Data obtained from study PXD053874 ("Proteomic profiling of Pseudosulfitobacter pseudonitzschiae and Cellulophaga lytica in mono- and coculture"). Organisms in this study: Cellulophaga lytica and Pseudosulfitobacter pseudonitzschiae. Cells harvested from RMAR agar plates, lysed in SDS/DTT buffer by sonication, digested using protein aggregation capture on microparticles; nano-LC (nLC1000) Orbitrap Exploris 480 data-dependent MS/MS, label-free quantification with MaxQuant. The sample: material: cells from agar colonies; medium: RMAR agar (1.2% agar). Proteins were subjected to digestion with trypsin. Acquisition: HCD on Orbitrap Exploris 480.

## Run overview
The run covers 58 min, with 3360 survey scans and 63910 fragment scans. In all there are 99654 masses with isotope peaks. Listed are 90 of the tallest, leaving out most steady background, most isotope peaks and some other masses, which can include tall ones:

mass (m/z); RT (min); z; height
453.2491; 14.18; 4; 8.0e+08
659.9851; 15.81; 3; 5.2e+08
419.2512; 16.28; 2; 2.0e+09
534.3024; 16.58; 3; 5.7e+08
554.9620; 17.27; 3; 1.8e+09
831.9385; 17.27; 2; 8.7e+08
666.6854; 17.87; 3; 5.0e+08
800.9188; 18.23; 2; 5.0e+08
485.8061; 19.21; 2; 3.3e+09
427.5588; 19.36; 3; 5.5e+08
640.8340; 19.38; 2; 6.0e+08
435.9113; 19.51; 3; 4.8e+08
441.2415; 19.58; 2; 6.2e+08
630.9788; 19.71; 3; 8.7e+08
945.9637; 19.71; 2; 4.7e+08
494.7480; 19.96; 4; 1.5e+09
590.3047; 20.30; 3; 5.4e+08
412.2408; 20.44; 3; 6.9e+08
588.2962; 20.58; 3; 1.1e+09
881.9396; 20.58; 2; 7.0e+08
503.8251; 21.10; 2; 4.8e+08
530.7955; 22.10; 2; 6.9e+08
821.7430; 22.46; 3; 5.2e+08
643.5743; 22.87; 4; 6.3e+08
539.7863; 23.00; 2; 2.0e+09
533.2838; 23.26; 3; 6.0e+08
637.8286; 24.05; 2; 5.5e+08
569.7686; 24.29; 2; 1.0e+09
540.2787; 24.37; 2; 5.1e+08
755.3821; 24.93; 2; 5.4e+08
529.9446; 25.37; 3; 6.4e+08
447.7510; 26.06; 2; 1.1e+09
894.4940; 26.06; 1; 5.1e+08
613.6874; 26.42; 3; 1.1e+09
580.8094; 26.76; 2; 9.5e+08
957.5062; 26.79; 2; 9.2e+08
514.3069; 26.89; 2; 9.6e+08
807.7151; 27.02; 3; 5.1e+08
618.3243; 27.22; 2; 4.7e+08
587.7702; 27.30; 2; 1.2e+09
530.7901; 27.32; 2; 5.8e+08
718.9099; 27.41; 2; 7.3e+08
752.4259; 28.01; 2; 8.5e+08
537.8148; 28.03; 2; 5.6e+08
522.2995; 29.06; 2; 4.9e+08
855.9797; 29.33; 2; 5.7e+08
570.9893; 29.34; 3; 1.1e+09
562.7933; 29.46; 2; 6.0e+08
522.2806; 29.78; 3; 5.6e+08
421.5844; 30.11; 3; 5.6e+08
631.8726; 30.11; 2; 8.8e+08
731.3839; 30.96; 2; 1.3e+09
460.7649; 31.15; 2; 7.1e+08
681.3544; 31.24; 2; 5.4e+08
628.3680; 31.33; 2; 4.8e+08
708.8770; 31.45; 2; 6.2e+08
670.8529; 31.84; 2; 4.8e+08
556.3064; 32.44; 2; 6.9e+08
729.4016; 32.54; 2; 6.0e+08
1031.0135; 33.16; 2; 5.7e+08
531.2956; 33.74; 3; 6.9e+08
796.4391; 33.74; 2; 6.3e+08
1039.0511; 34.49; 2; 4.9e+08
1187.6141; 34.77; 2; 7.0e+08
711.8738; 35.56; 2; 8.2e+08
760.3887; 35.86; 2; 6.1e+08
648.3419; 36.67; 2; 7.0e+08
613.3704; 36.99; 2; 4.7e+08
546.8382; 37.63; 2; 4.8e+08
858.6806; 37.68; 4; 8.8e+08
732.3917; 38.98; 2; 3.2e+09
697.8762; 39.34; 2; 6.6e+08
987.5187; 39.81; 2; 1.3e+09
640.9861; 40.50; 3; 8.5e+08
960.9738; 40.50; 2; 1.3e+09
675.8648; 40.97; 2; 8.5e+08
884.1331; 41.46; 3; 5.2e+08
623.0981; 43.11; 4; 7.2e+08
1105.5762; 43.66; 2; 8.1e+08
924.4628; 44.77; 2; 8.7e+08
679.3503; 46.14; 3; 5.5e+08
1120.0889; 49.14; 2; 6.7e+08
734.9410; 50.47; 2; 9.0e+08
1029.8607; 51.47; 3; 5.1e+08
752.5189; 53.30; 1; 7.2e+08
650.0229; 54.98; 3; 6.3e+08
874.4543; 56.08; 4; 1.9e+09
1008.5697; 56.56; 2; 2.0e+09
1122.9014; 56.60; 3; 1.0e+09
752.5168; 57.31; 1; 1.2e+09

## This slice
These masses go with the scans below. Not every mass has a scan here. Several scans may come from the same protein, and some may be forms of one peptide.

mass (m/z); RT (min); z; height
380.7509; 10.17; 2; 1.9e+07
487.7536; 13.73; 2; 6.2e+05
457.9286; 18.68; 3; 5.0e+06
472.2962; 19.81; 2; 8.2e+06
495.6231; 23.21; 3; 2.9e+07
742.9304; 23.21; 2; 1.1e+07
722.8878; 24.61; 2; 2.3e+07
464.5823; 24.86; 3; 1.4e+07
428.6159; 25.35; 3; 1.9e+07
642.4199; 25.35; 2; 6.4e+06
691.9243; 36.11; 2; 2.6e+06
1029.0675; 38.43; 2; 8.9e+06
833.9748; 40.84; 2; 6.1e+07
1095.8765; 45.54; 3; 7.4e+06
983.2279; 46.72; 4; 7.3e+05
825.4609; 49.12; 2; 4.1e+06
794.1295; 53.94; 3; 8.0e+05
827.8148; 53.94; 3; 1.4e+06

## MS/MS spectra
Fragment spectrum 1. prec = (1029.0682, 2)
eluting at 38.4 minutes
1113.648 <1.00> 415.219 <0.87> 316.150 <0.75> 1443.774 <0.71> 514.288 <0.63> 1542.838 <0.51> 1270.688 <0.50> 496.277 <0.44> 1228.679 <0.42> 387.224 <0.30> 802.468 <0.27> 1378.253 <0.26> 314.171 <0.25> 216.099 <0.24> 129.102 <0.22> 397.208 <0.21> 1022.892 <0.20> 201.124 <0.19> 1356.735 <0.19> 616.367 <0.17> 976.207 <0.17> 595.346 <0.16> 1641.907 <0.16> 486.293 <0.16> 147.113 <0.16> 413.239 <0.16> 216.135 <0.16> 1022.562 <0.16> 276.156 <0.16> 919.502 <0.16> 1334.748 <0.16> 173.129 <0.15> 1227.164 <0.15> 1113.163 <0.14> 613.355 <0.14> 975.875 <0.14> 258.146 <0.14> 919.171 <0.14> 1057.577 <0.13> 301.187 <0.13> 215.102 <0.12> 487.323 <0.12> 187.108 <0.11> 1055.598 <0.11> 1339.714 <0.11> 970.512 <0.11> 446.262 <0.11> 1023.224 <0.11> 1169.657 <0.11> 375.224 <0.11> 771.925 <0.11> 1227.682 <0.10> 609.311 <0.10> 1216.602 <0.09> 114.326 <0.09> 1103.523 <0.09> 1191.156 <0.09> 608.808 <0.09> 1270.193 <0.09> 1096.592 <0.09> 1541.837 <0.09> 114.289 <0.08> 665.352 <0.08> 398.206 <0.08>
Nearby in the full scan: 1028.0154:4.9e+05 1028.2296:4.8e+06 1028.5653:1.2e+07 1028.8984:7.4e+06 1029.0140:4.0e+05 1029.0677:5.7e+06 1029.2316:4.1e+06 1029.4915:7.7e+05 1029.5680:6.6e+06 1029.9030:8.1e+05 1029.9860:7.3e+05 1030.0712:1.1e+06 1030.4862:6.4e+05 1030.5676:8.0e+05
Marked peaks: {"y1": 147.113, "y4": 487.323, "y5": 616.367, "y7": 802.468, "y10": 1113.648, "y11": 1228.679, "y12": 1356.735, "y13": 1443.774, "y14": 1542.838, "y14++": 771.925, "y15": 1641.907, "b2": 201.124, "b3": 316.150, "b4": 415.219, "b5": 514.288, "b6": 613.355, "y1-H2O": 129.102, "y12-NH3": 1339.714, "y17-H2O++": 919.502, "b4-H2O": 397.208, "b5-H2O": 496.277, "b6-H2O": 595.346, "a2": 173.129, "a4": 387.224, "a5": 486.293, "internal VS": 187.108, "internal VD": 215.102, "internal SQ": 216.099, "internal VDV": 314.171, "internal VDVV": 413.239}
Peptide matches:
- TVDVVVSQDPTLSVENIIK selected as M+1 (prob. 99%)

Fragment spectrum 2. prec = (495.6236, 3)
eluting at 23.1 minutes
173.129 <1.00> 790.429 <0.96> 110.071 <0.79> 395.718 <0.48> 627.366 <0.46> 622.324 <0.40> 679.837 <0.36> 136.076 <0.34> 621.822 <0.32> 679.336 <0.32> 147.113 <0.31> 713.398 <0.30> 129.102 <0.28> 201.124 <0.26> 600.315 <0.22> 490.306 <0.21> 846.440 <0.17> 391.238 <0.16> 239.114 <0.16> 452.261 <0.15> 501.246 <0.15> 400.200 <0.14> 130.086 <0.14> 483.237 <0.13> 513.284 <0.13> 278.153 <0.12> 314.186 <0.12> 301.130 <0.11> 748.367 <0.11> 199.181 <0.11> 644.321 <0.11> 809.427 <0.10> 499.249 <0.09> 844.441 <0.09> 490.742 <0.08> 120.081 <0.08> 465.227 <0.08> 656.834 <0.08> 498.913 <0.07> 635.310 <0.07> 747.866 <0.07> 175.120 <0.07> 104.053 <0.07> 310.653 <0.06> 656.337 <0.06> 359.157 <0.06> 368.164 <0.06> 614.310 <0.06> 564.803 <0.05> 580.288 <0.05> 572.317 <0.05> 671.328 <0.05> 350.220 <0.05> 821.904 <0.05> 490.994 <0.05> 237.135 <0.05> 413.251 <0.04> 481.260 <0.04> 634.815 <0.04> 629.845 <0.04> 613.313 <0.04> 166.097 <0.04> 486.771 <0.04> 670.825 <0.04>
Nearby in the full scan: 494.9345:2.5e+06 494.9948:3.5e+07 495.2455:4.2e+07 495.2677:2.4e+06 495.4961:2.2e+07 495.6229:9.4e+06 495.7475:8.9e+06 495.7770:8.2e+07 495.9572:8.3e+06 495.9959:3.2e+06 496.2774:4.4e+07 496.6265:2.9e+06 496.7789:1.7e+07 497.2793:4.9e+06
Marked peaks: {"y1": 147.113, "y7": 846.440, "y11++": 629.845, "y1-H2O": 129.102, "y1-NH3": 130.086, "a2": 199.181, "imm. M": 104.053}
Peptide matches:
- LIGVKQPELMTQK (prob. 90%)
Another precursor seems to contribute: SLYHVLMK, charge 2, m/z 495.78; its peaks: b2 201.124, y2 278.153, y3 391.238, y4 490.306, b4 501.246, b5 600.315, y5 627.366, b6 713.398, y6 790.429, b7 844.441

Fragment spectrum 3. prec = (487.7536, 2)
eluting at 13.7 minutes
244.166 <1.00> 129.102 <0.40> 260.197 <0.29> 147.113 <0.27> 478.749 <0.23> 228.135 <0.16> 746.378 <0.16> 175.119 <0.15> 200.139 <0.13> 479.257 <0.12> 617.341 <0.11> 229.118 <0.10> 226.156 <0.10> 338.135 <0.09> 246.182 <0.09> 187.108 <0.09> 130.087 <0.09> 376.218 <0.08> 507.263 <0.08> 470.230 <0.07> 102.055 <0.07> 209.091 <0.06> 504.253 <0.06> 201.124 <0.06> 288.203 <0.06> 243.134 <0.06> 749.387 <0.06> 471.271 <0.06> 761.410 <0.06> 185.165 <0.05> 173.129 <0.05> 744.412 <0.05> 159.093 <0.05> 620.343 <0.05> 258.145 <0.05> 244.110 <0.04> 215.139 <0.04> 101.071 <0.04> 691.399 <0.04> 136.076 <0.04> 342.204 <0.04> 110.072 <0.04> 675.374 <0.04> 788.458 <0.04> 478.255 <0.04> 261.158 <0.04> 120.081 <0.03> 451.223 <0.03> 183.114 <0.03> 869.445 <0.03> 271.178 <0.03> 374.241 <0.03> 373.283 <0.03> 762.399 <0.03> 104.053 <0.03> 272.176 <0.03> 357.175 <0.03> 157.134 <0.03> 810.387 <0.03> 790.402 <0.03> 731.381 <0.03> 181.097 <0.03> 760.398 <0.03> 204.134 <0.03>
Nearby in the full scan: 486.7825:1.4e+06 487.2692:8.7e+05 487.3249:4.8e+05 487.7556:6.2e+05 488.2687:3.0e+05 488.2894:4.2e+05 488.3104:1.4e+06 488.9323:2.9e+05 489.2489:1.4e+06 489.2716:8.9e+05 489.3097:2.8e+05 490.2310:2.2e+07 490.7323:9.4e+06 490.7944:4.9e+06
Marked peaks: {"y1": 147.113, "y3": 376.218, "y4": 507.263, "y5": 620.343, "y6": 749.387, "y1-H2O": 129.102, "y1-NH3": 130.087, "y2-NH3": 258.145, "y6-H2O": 731.381, "b2-NH3": 209.091, "b3-NH3": 338.135, "b4-NH3": 451.223, "b7-H2O": 810.387, "a1": 101.071, "precursor-H2O++": 478.749, "imm. E": 102.055, "imm. M": 104.053}
Peptide matches:
- QPELMTQK (prob. 99%)

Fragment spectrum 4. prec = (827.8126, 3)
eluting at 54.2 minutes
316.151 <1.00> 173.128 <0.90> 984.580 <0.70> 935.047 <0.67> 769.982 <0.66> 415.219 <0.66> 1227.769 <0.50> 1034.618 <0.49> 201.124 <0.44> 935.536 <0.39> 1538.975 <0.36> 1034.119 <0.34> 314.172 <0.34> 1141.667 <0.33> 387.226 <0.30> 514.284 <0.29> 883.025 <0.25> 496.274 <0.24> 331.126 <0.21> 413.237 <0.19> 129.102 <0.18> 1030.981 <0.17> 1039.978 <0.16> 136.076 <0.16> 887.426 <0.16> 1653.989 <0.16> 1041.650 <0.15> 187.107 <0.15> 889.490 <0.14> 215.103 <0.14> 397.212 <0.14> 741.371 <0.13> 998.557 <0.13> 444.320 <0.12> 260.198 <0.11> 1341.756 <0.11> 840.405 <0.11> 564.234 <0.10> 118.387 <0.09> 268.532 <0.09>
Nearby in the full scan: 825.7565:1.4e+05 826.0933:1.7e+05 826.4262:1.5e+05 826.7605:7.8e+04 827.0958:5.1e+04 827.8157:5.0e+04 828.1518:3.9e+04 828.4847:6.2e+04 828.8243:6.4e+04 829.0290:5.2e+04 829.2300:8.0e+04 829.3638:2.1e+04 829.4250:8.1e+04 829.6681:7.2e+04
Marked peaks: {"y2": 260.198, "y4": 444.320, "y9": 1041.650, "y11": 1227.769, "y14": 1538.975, "y14++": 769.982, "y15": 1653.989, "y17++": 935.047, "y18++": 984.580, "y19++": 1034.119, "b2": 201.124, "b3": 316.151, "b4": 415.219, "b5": 514.284, "y1-H2O": 129.102, "y16-NH3++": 883.025, "b4-H2O": 397.212, "b5-H2O": 496.274, "a2": 173.128, "a4": 387.226, "internal VS": 187.107, "internal VD": 215.103, "internal VDV": 314.172, "internal SQD": 331.126, "y19++ M+1": 1034.618}
Peptide matches:
- TVDVVVSQDPTLSVENIIKLALK (prob. 99%)

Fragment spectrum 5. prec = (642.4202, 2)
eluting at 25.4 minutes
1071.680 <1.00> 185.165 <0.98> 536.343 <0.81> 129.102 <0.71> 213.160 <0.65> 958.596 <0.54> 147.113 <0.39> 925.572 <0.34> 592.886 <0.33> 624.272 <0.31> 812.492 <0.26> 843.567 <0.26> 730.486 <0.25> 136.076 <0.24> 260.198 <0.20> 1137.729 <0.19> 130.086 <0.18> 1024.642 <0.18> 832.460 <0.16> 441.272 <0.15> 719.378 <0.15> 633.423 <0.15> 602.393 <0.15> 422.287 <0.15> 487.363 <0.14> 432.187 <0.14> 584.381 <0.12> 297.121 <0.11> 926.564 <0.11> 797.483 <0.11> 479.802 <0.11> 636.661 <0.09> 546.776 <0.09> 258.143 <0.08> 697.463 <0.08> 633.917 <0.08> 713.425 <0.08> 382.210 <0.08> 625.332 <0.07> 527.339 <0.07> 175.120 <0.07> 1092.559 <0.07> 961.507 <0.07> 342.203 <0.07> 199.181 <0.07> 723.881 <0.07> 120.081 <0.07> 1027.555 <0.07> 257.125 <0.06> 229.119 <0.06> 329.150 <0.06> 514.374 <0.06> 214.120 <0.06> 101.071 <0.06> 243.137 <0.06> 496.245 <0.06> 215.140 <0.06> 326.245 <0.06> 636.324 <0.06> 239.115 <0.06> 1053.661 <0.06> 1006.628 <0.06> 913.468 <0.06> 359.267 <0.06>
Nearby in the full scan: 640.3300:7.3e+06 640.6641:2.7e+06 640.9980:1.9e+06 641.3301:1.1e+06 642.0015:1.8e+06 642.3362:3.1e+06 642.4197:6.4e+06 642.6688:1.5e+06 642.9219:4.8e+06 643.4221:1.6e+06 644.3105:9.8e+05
Marked peaks: {"y1": 147.113, "y2": 260.198, "y3": 359.267, "y4": 487.363, "y5": 602.393, "y6": 730.486, "y7": 843.567, "y7++": 422.287, "y8": 958.596, "y8++": 479.802, "y9": 1071.680, "y9++": 536.343, "y10++": 592.886, "b2": 213.160, "b3": 326.245, "b4": 441.272, "b7": 797.483, "b8": 925.572, "b9": 1024.642, "b10": 1137.729, "y1-H2O": 129.102, "y1-NH3": 130.086, "y5-H2O": 584.381, "y9-H2O": 1053.661, "y9-H2O++": 527.339, "b9-H2O": 1006.628, "a2": 185.165, "precursor-H2O++": 633.423, "internal LD": 229.119, "internal ILD": 342.203}
Peptide matches:
- VILDLKDKVLK (prob. 99%)

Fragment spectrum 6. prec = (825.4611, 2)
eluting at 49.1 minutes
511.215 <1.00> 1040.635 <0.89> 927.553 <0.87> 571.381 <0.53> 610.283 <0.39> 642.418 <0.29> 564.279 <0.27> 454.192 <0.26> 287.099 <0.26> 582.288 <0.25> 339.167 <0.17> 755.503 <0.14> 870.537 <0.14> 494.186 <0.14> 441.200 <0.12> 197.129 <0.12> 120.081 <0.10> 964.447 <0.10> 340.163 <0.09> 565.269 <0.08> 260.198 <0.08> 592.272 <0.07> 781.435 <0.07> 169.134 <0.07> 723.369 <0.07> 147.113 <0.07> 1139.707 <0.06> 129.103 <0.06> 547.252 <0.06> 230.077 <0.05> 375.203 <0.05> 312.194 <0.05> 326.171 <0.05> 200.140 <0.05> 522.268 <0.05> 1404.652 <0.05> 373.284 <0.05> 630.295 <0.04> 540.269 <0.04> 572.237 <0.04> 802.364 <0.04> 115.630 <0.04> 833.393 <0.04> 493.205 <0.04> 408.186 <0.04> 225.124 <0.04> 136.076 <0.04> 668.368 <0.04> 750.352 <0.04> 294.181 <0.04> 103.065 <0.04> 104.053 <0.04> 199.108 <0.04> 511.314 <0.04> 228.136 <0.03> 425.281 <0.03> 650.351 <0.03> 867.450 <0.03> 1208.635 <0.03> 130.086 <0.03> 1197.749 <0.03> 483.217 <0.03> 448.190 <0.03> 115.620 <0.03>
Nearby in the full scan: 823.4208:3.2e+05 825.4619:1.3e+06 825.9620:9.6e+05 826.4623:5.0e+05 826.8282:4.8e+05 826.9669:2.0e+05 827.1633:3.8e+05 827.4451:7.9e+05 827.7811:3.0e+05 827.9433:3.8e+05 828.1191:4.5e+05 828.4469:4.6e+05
Marked peaks: {"y1": 147.113, "y2": 260.198, "y3": 373.284, "y5": 571.381, "y6": 642.418, "y7": 755.503, "y8": 870.537, "y9": 927.553, "y10": 1040.635, "y11": 1139.707, "b2": 225.124, "b3": 339.167, "b4": 454.192, "b5": 511.215, "b6": 610.283, "b7": 723.369, "y1-H2O": 129.103, "y1-NH3": 130.086, "b5-H2O": 493.205, "b5-NH3": 494.186, "b6-H2O": 592.272, "a2": 197.129, "a5": 483.217, "a6": 582.288, "internal PT": 199.108, "internal IN-CO": 200.140, "internal IN": 228.136, "internal ND": 230.077, "internal NDG": 287.099, "internal PTI-H2O": 294.181, "internal PTI": 312.194}
Peptide matches:
- [Gln->pyro-Glu]-QINDGVLGDIAPTILK (prob. 99%)

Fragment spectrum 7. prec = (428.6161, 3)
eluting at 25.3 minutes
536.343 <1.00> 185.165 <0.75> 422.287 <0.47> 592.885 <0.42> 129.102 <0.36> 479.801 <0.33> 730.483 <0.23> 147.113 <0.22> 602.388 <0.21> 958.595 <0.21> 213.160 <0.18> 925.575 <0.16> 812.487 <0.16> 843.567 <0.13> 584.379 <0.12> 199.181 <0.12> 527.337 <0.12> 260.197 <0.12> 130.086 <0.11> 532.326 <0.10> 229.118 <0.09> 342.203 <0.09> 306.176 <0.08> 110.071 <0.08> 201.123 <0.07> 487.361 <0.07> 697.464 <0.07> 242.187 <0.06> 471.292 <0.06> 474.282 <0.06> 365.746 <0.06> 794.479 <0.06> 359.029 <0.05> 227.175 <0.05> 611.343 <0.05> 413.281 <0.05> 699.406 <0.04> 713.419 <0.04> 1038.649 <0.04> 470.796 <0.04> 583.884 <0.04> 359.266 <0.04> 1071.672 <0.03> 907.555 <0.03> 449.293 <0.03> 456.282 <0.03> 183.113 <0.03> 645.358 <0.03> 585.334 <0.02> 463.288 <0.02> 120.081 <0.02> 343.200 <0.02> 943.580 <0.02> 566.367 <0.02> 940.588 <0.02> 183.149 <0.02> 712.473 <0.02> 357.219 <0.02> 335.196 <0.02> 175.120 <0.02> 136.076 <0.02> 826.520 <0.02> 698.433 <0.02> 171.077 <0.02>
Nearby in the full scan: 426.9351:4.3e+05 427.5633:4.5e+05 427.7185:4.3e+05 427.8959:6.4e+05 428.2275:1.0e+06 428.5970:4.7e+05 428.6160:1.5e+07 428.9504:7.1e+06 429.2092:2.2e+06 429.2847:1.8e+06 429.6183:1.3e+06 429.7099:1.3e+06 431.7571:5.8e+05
Same neutral mass as scan 5, at another charge and at about the same time. The peaks in common include that scan's y6, y7, y7++, y8, y8++, y9, y9++ and y10++.
Marked peaks: {"y1": 147.113, "y2": 260.197, "y3": 359.266, "y4": 487.361, "y5": 602.388, "y6": 730.483, "y6++": 365.746, "y7": 843.567, "y7++": 422.287, "y8": 958.595, "y8++": 479.801, "y9": 1071.672, "y9++": 536.343, "y10++": 592.885, "b2": 213.160, "b8": 925.575, "b8++": 463.288, "y1-H2O": 129.102, "y1-NH3": 130.086, "y2-H2O": 242.187, "y5-H2O": 584.379, "y6-H2O": 712.473, "y7-H2O++": 413.281, "y8-H2O": 940.588, "y8-H2O++": 470.796, "y8-NH3++": 471.292, "y9-H2O++": 527.337, "y10-H2O++": 583.884, "b8-H2O": 907.555, "a2": 185.165, "internal IL-CO": 199.181, "internal LD-CO": 201.123, "internal IL": 227.175, "internal LD": 229.118, "internal ILD": 342.203, "internal DKV": 343.200, "internal DKVL": 456.282}
Peptide matches:
- VILDLKDKVLK (prob. 99%)

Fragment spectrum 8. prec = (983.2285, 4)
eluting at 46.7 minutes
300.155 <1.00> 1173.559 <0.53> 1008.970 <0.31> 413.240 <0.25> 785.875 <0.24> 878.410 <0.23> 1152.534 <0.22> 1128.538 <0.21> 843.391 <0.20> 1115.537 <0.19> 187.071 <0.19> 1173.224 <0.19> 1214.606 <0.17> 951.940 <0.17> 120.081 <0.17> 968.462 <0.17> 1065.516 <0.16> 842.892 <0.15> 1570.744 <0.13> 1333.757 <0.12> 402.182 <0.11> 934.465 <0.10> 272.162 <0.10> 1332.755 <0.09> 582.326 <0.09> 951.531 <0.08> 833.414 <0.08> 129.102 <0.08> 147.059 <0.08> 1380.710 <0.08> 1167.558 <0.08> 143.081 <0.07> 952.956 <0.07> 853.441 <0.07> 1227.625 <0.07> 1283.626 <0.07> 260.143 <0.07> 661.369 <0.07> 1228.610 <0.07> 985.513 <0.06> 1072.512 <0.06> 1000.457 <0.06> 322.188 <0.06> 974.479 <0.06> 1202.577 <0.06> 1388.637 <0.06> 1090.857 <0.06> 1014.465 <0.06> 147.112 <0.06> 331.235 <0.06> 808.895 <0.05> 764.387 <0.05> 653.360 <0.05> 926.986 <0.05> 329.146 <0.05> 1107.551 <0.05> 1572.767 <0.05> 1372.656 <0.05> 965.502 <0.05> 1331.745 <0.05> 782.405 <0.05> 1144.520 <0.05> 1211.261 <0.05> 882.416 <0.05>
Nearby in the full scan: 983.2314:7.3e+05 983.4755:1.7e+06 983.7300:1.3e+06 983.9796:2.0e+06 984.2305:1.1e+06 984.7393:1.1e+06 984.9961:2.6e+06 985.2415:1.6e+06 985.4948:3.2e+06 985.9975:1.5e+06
Marked peaks: {"y1": 147.112, "y3": 331.235, "y6": 661.369, "y8": 833.414, "y9": 934.465, "y11": 1128.538, "y12": 1227.625, "y15": 1570.744, "y15++": 785.875, "y16++": 842.892, "y17++": 878.410, "y18++": 951.940, "y19++": 1008.970, "y20++": 1065.516, "y21++": 1152.534, "y32+++": 1173.224, "b2": 187.071, "b3": 300.155, "b4": 413.240, "b13": 1380.710, "b14++": 764.387, "y1-H2O": 129.102, "y19-NH3++": 1000.457, "a3": 272.162, "internal AA": 143.081, "internal C[+71.0371]LN": 402.182, "internal PELNK": 582.326, "internal PELNKA": 653.360, "imm. F": 120.081, "y16++ M+1": 843.391, "y32+++ M+1": 1173.559}
Peptide matches:
- DAIIPELNKAEADFVC[+71.0371]LNFANPDMVGHTGDMQAAIK (prob. 90%)

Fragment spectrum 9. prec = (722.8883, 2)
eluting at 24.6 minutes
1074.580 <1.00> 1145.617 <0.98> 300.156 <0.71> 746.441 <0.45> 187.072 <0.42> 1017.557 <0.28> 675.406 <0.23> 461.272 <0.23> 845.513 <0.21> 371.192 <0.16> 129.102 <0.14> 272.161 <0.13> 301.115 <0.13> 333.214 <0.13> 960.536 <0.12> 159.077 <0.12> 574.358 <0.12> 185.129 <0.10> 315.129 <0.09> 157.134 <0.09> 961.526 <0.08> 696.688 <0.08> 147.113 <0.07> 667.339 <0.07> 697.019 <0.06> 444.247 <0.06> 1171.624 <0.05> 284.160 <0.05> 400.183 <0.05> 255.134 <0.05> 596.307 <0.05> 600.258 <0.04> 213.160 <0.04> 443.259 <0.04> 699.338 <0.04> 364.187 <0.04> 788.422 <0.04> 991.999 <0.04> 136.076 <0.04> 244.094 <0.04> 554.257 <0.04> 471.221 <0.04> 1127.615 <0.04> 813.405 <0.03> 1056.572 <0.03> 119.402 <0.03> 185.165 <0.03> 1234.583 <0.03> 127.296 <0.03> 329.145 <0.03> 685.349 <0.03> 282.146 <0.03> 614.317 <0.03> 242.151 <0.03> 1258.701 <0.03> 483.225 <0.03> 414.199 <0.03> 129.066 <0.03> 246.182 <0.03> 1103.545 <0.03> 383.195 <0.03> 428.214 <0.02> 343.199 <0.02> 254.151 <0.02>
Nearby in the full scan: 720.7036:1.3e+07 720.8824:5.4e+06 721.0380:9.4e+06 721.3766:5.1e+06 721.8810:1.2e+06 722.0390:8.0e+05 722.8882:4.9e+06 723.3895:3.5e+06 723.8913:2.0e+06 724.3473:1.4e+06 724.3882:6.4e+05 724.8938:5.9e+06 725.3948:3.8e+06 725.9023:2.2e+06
Marked peaks: {"y1": 147.113, "y2": 246.182, "y3": 333.214, "y4": 461.272, "y5": 574.358, "y6": 675.406, "y7": 746.441, "y8": 845.513, "y9": 960.536, "y10": 1017.557, "y11": 1074.580, "y12": 1145.617, "y13": 1258.701, "b2": 187.072, "b3": 300.156, "b4": 371.192, "b5": 428.214, "b7": 600.258, "b8": 699.338, "y1-H2O": 129.102, "y4-H2O": 443.259, "y4-NH3": 444.247, "y11-H2O": 1056.572, "y12-H2O": 1127.615, "b3-H2O": 282.146, "a2": 159.077, "a3": 272.161, "a4": 343.199, "internal AG": 129.066, "internal AI-CO": 157.134, "internal AI": 185.129, "internal IQ": 242.151, "internal AGGD": 301.115, "internal GGDV": 329.145}
Peptide matches:
- DAIAGGDVATIQSVK (prob. 99%)

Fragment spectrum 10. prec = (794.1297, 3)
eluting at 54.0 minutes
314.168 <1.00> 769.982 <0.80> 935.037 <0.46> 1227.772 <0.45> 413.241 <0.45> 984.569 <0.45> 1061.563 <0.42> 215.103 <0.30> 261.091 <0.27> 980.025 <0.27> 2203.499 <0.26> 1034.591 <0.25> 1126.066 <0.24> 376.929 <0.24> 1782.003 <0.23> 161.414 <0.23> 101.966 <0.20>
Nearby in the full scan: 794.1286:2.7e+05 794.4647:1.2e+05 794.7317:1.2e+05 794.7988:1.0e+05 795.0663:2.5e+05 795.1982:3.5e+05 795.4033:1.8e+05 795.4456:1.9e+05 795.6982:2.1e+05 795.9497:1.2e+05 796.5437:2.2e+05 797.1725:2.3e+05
Relative to scan 4, the neutral mass is about 101.05 Da lighter. The two peak together, so the shorter may have broken off the longer in the ion source. Recurring here: scan 4's y11, y14++, y17++ and y18++. Moved by the same mass: that scan's b3 to 215.103 (b2 here), b4 to 314.168 (b3 here), b5 to 413.241 (b4 here).
Marked peaks: {"y11": 1227.772, "y14++": 769.982, "y16": 1782.003, "y17++": 935.037, "y18++": 984.569, "b2": 215.103, "b3": 314.168, "b4": 413.241}
Peptide matches:
- VDVVVSQDPTLSVENIIKLALK (prob. 90%)

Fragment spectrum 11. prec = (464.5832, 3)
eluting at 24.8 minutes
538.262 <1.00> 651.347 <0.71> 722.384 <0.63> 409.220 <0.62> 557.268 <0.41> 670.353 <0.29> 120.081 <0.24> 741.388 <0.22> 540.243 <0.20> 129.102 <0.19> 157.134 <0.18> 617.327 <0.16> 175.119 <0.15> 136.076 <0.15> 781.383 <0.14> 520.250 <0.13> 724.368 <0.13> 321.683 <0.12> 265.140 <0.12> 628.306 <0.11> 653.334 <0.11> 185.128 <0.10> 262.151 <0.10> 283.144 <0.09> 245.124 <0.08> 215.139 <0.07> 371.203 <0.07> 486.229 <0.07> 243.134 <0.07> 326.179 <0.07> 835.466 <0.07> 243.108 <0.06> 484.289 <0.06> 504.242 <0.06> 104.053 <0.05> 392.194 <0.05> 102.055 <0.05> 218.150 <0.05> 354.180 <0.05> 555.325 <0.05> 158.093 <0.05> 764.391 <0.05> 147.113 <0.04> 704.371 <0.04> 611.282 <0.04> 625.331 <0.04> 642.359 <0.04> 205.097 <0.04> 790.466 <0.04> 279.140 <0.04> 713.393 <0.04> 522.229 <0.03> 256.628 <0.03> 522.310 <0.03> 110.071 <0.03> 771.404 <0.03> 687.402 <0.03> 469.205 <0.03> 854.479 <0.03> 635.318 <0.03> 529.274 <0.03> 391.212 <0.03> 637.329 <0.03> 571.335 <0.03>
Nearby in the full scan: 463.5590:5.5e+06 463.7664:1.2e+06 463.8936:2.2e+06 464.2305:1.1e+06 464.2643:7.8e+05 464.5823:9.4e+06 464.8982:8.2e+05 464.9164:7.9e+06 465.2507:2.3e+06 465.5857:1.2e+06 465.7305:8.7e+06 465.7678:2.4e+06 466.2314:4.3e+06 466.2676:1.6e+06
Marked peaks: no assignments
Peptide matches: no peptide assigned

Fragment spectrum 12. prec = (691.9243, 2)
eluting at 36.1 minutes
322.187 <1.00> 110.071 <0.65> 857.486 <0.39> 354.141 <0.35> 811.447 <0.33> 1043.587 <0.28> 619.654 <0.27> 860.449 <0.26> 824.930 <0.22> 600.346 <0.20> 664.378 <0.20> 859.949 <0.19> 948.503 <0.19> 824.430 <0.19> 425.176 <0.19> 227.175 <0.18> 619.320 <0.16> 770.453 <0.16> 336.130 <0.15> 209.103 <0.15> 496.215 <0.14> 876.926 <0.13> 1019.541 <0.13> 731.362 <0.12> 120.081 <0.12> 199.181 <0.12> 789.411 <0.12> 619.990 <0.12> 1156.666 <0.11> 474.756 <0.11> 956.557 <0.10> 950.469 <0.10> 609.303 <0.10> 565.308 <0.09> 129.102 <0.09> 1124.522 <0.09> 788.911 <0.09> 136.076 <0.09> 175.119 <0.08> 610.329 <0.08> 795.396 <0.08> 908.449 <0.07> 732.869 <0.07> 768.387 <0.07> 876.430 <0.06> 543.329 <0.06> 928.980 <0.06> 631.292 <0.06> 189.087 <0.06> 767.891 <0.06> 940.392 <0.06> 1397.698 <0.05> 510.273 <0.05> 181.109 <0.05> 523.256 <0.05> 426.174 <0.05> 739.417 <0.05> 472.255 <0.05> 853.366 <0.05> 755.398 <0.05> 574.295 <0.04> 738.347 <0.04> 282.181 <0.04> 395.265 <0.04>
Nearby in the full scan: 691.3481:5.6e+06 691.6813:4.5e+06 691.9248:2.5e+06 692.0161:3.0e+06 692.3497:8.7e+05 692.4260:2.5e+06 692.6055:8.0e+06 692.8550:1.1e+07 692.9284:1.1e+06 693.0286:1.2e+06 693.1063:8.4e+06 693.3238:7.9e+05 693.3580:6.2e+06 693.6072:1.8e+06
Marked peaks: {"y1": 175.119, "y5": 543.329, "y6": 600.346, "y8": 770.453, "y9": 857.486, "y10": 956.557, "y11": 1043.587, "y12": 1156.666, "b2": 227.175, "a2": 199.181}
Peptide matches:
- LLISVSGIGPSIAR (prob. 99%)

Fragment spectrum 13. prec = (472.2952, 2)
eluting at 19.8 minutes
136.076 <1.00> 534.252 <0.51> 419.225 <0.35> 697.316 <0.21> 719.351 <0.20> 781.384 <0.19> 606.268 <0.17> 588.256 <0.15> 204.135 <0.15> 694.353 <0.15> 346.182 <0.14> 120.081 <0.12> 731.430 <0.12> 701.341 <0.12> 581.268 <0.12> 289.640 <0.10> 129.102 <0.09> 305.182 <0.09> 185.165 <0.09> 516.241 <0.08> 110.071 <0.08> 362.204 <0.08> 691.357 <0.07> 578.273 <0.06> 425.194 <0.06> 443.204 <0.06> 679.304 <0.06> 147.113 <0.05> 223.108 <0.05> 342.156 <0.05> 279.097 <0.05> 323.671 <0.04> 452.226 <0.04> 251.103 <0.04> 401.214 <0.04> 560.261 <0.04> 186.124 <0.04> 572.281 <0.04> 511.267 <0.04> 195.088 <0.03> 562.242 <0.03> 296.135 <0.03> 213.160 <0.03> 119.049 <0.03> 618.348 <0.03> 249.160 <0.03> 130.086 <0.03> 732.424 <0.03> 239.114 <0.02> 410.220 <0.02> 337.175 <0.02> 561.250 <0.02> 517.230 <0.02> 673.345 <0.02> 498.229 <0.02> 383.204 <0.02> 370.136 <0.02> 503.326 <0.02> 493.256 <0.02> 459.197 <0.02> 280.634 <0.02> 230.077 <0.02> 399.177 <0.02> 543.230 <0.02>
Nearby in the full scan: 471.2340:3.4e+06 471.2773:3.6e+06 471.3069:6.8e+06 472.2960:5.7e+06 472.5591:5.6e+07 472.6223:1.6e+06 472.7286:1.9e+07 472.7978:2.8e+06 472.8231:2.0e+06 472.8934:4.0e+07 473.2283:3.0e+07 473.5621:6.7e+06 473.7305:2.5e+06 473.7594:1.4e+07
Marked peaks: {"y1": 147.113, "y6": 618.348, "y7": 731.430, "b2": 213.160, "y1-H2O": 129.102, "y1-NH3": 130.086, "a2": 185.165}
Peptide matches:
- VILDSGIVK (prob. 40%)
- VILDLKDK (prob. 35%)
- something unlisted (prob. 25%)
Another sequence also explains some of the peaks.
Another precursor seems to contribute: FGHTYLYDGGTGK, charge 3, m/z 472.56; its peaks: y2 204.135, y3 305.182, b3 342.156, y4 362.204, y5 419.225, b4 443.204, y6 534.252, b5 606.268, y7 697.316, b6 719.351

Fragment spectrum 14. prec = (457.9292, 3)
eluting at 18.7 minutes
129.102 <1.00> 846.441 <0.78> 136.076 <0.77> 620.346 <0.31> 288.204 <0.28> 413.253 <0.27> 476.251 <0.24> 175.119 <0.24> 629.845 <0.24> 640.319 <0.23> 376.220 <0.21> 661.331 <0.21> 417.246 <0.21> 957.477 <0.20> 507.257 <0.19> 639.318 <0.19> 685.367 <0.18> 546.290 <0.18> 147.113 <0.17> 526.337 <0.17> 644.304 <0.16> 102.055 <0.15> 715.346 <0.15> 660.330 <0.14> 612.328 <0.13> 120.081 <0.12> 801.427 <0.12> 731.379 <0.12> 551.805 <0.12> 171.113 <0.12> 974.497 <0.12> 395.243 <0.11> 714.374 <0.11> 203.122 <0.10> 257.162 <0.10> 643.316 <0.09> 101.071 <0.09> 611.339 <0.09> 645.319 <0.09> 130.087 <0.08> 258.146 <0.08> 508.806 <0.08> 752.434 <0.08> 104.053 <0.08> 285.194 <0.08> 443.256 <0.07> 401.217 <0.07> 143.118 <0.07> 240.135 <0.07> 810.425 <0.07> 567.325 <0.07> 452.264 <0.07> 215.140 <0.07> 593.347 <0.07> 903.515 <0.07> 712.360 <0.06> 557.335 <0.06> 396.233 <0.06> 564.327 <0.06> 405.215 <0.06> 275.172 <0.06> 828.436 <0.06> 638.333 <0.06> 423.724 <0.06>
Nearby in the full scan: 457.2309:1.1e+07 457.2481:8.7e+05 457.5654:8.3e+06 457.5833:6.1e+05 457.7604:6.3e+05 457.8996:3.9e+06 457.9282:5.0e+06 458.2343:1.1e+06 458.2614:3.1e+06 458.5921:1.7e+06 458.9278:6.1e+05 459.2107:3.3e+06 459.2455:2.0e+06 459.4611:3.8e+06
Against scan 2, the neutral mass is about 113.08 Da lighter. The peaks in common include scan 2's y1, y7 and y11++.
Marked peaks: {"y1": 147.113, "y2": 275.172, "y3": 376.220, "y4": 507.257, "y5": 620.346, "y7": 846.441, "y7++": 423.724, "y8": 974.497, "y9++": 551.805, "y11++": 629.845, "b2": 171.113, "b5": 526.337, "b7": 752.434, "y1-H2O": 129.102, "y1-NH3": 130.087, "y2-H2O": 257.162, "y2-NH3": 258.146, "y6-H2O": 731.379, "y7-H2O": 828.436, "y8-NH3": 957.477, "a2": 143.118, "internal GVK": 285.194, "internal GVKQ": 413.253, "imm. Q": 101.071, "imm. E": 102.055, "imm. M": 104.053}
Peptide matches:
- IGVKQPELMTQK (prob. 99%)

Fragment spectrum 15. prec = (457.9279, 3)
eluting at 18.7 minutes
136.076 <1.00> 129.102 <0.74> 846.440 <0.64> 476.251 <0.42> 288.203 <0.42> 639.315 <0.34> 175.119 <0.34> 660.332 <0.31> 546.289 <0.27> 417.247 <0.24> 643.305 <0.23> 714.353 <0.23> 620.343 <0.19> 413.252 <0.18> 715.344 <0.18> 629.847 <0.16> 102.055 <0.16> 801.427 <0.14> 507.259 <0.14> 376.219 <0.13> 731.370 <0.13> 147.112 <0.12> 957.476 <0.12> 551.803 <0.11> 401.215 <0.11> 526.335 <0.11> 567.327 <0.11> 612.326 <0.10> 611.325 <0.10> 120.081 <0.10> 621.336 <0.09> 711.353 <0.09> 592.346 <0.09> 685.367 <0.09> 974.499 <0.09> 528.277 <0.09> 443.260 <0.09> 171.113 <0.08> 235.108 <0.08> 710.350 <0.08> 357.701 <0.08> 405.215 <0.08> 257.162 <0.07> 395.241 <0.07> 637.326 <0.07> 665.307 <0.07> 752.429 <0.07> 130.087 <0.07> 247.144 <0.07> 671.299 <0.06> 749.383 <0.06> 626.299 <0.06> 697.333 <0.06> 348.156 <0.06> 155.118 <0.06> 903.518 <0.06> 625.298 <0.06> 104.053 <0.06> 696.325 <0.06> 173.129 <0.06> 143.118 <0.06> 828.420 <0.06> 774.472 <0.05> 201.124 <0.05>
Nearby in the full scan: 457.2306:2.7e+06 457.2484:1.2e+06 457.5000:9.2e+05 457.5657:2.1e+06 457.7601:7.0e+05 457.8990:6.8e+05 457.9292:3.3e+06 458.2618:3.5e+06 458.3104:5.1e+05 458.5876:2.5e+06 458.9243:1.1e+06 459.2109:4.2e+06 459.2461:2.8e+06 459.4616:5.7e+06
The same precursor as scan 14 and at about the same time. The peaks in common include that scan's y1, y3, y4, y5, y7, y8, y9++ and y11++.
Marked peaks: {"y1": 147.112, "y3": 376.219, "y4": 507.259, "y5": 620.343, "y6": 749.383, "y7": 846.440, "y8": 974.499, "y9++": 551.803, "y11++": 629.847, "b2": 171.113, "b5": 526.335, "b7": 752.429, "y1-H2O": 129.102, "y1-NH3": 130.087, "y2-H2O": 257.162, "y6-H2O": 731.370, "y7-H2O": 828.420, "y8-NH3": 957.476, "y11-NH3++": 621.336, "a2": 143.118, "internal GVKQ": 413.252, "imm. E": 102.055, "imm. M": 104.053}
Peptide matches:
- IGVKQPELMTQK (prob. 99%)

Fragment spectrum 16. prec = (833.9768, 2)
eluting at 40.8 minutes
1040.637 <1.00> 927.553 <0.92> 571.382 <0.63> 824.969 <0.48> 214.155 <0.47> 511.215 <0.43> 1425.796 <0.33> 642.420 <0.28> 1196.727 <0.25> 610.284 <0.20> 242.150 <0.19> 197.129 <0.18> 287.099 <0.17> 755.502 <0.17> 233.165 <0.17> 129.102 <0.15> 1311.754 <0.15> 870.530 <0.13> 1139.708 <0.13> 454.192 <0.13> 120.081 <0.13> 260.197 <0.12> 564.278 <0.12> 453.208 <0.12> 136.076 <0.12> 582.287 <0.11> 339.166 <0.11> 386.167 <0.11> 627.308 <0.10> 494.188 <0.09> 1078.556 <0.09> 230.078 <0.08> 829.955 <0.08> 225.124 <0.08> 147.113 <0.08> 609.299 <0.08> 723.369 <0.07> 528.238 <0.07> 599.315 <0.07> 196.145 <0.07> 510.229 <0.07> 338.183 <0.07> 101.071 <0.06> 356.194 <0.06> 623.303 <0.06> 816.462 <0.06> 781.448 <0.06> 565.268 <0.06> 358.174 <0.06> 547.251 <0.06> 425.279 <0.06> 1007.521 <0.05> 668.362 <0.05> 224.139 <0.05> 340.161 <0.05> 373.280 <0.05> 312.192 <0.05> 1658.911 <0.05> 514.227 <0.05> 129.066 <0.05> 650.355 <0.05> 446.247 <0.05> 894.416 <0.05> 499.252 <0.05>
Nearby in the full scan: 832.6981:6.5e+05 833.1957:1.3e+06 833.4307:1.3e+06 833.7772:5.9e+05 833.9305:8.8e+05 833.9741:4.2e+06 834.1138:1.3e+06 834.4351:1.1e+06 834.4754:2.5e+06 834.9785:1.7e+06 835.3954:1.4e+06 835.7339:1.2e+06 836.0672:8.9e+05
Compared with scan 6, this peptide measures about 17.03 Da heavier. The peaks in common include scan 6's y3, y5, y6, y7, y8, y9, y10 and y11. Moved by the same mass: that scan's b2 to 242.150, b3 to 356.194, b5 to 528.238, b6 to 627.308.
Marked peaks: {"y1": 147.113, "y2": 260.197, "y3": 373.280, "y5": 571.382, "y6": 642.420, "y7": 755.502, "y8": 870.530, "y9": 927.553, "y10": 1040.637, "y11": 1139.708, "y12": 1196.727, "y13": 1311.754, "y14": 1425.796, "b2": 242.150, "b3": 356.194, "b5": 528.238, "b6": 627.308, "y1-H2O": 129.102, "b2-H2O": 224.139, "b2-NH3": 225.124, "b3-H2O": 338.183, "b3-NH3": 339.166, "b4-H2O": 453.208, "b4-NH3": 454.192, "b5-H2O": 510.229, "b5-NH3": 511.215, "b6-H2O": 609.299, "b6-NH3": 610.284, "b7-NH3": 723.369, "b10-H2O": 1007.521, "b11-H2O": 1078.556, "a1": 101.071, "a2": 214.155, "a6": 599.315, "precursor-H2O++": 824.969, "internal ND": 230.078, "internal NDG": 287.099, "internal PTI": 312.192, "internal NDGV": 386.167, "internal PTIL": 425.279}
Peptide matches:
- QINDGVLGDIAPTILK (prob. 99%)

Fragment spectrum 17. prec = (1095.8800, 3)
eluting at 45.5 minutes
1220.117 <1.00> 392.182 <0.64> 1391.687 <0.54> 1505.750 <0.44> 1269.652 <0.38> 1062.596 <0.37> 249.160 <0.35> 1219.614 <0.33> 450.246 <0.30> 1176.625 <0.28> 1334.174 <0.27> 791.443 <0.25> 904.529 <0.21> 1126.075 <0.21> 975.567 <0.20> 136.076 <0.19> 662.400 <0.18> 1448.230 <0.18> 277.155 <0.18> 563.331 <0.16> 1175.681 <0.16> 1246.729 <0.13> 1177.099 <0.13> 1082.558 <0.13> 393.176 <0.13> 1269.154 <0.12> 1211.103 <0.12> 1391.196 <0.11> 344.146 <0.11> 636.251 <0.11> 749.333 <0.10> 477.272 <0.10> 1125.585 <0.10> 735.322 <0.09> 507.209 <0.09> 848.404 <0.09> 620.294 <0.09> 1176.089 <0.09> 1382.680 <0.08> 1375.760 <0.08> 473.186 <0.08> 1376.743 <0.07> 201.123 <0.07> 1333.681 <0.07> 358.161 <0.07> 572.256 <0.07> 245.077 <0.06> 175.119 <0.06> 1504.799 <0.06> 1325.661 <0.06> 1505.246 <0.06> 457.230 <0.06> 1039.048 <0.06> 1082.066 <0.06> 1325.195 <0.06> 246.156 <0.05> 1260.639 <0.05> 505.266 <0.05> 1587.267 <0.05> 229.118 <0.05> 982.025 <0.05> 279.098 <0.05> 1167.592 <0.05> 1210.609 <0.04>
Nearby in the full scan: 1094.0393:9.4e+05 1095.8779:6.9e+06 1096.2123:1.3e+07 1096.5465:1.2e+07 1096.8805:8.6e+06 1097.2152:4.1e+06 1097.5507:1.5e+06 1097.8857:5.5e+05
Marked peaks: {"y1": 175.119, "y2": 246.156, "y4": 450.246, "y5": 563.331, "y6": 662.400, "y7": 791.443, "y8": 904.529, "y9": 975.567, "y10": 1062.596, "y11": 1175.681, "y12": 1246.729, "y13": 1375.760, "y14": 1504.799, "y20++": 1082.066, "y21++": 1125.585, "y22++": 1176.089, "y23++": 1219.614, "y24++": 1269.154, "y25++": 1333.681, "y26++": 1391.196, "y28++": 1505.246, "b2": 277.155, "b3": 392.182, "b4": 505.266, "b5": 620.294, "b6": 749.333, "b7": 848.404, "y22-NH3++": 1167.592, "y23-H2O++": 1210.609, "y23-NH3++": 1211.103, "y24-NH3++": 1260.639, "y26-NH3++": 1382.680, "a2": 249.160, "a4": 477.272, "internal LS": 201.123, "internal DI": 229.118, "internal DE": 245.077, "internal YD": 279.098, "internal DID": 344.146, "internal IDE": 358.161, "internal IDEV": 457.230, "internal DIDE": 473.186, "internal YDID": 507.209, "imm. Y": 136.076}
Peptide matches:
- IYDIDEVSTSSNNTNKEEALSALEVLGFAR (prob. 99%)

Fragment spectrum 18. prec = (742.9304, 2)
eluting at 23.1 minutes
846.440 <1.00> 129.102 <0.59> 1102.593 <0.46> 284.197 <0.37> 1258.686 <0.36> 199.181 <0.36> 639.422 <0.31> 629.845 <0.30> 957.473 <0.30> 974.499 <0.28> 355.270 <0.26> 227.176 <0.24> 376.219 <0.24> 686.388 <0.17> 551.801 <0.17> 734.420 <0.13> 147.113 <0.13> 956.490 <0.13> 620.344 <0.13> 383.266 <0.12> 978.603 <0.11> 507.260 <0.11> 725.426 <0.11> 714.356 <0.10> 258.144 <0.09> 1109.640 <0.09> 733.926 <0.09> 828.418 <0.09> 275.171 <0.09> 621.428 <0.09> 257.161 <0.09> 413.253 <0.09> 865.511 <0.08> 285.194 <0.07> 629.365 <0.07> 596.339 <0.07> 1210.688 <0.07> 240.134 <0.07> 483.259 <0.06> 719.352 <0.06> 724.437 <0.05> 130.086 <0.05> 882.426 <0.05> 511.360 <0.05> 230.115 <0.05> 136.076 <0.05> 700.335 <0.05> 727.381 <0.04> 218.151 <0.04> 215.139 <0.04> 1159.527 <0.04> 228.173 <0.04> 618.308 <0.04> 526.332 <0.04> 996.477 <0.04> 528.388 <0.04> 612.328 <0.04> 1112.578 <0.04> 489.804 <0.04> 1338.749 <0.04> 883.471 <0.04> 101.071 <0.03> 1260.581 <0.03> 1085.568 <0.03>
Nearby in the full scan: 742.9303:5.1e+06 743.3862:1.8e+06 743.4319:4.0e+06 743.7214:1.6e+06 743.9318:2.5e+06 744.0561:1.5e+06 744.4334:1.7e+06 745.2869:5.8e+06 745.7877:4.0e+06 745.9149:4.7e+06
Same neutral mass as scan 2, at another charge and at about the same time. The peaks in common include that scan's y1, y7 and y11++.
Marked peaks: {"y1": 147.113, "y2": 275.171, "y3": 376.219, "y4": 507.260, "y5": 620.344, "y7": 846.440, "y8": 974.499, "y9": 1102.593, "y9++": 551.801, "y11": 1258.686, "y11++": 629.845, "y12++": 686.388, "b2": 227.176, "b3": 284.197, "b4": 383.266, "b5": 511.360, "b6": 639.422, "b8": 865.511, "b9": 978.603, "b9++": 489.804, "b10": 1109.640, "b11": 1210.688, "b12": 1338.749, "y1-H2O": 129.102, "y1-NH3": 130.086, "y2-H2O": 257.161, "y2-NH3": 258.144, "y8-H2O": 956.490, "y8-NH3": 957.473, "y9-NH3": 1085.568, "a2": 199.181, "a4": 355.270, "precursor-H2O++": 733.926, "precursor-NH3++": 734.420, "internal TQ": 230.115, "internal GVK": 285.194, "internal GVKQ": 413.253, "internal KQPE": 483.259, "internal PELMTQ": 700.335, "imm. Q": 101.071}
Peptide matches:
- LIGVKQPELMTQK (prob. 99%)
Another precursor seems to contribute: IEKLENKITYNYTADVDAK, charge 3, m/z 743.39; its peaks: y2 218.151, y6 618.308, y8 882.426, y10 1159.527, y11 1260.581

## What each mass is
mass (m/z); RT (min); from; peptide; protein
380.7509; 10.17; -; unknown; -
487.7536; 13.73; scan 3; QPELMTQK; gpmI
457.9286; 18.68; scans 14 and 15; IGVKQPELMTQK; gpmI
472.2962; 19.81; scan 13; VILDSGIVK (only a guess); -
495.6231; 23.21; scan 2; LIGVKQPELMTQK; gpmI
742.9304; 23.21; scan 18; LIGVKQPELMTQK; gpmI
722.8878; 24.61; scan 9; DAIAGGDVATIQSVK; ruvA
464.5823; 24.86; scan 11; unknown; -
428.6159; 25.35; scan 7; VILDLKDKVLK; ruvA
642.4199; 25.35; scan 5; VILDLKDKVLK; ruvA
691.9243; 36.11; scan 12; LLISVSGIGPSIAR; ruvA
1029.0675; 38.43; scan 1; TVDVVVSQDPTLSVENIIK selected as M+1; ruvA
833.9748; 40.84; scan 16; QINDGVLGDIAPTILK; gpmI
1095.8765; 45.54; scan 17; IYDIDEVSTSSNNTNKEEALSALEVLGFAR; ruvA
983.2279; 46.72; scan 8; DAIIPELNKAEADFVC[+71.0371]LNFANPDMVGHTGDMQAAIK; gpmI
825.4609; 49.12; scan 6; [Gln->pyro-Glu]-QINDGVLGDIAPTILK; gpmI
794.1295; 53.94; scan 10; VDVVVSQDPTLSVENIIKLALK; ruvA
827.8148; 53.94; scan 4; TVDVVVSQDPTLSVENIIKLALK; ruvA

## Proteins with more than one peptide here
- Scans 1, 4, 5, 7, 9, 10, 12 and 17: 7 peptides of Holliday junction branch migration complex subunit RuvA (ruvA, F0RCK2). These scans cover residues 73-86, 99-113, 123-163 and 169-191 of its 193 residues.
- Scans 2, 3, 6, 8, 14, 15, 16 and 18: 5 peptides of 2,3-bisphosphoglycerate-independent phosphoglycerate mutase (gpmI, F0RAR1). These scans cover residues 377-412 and 474-502 of its 505 residues.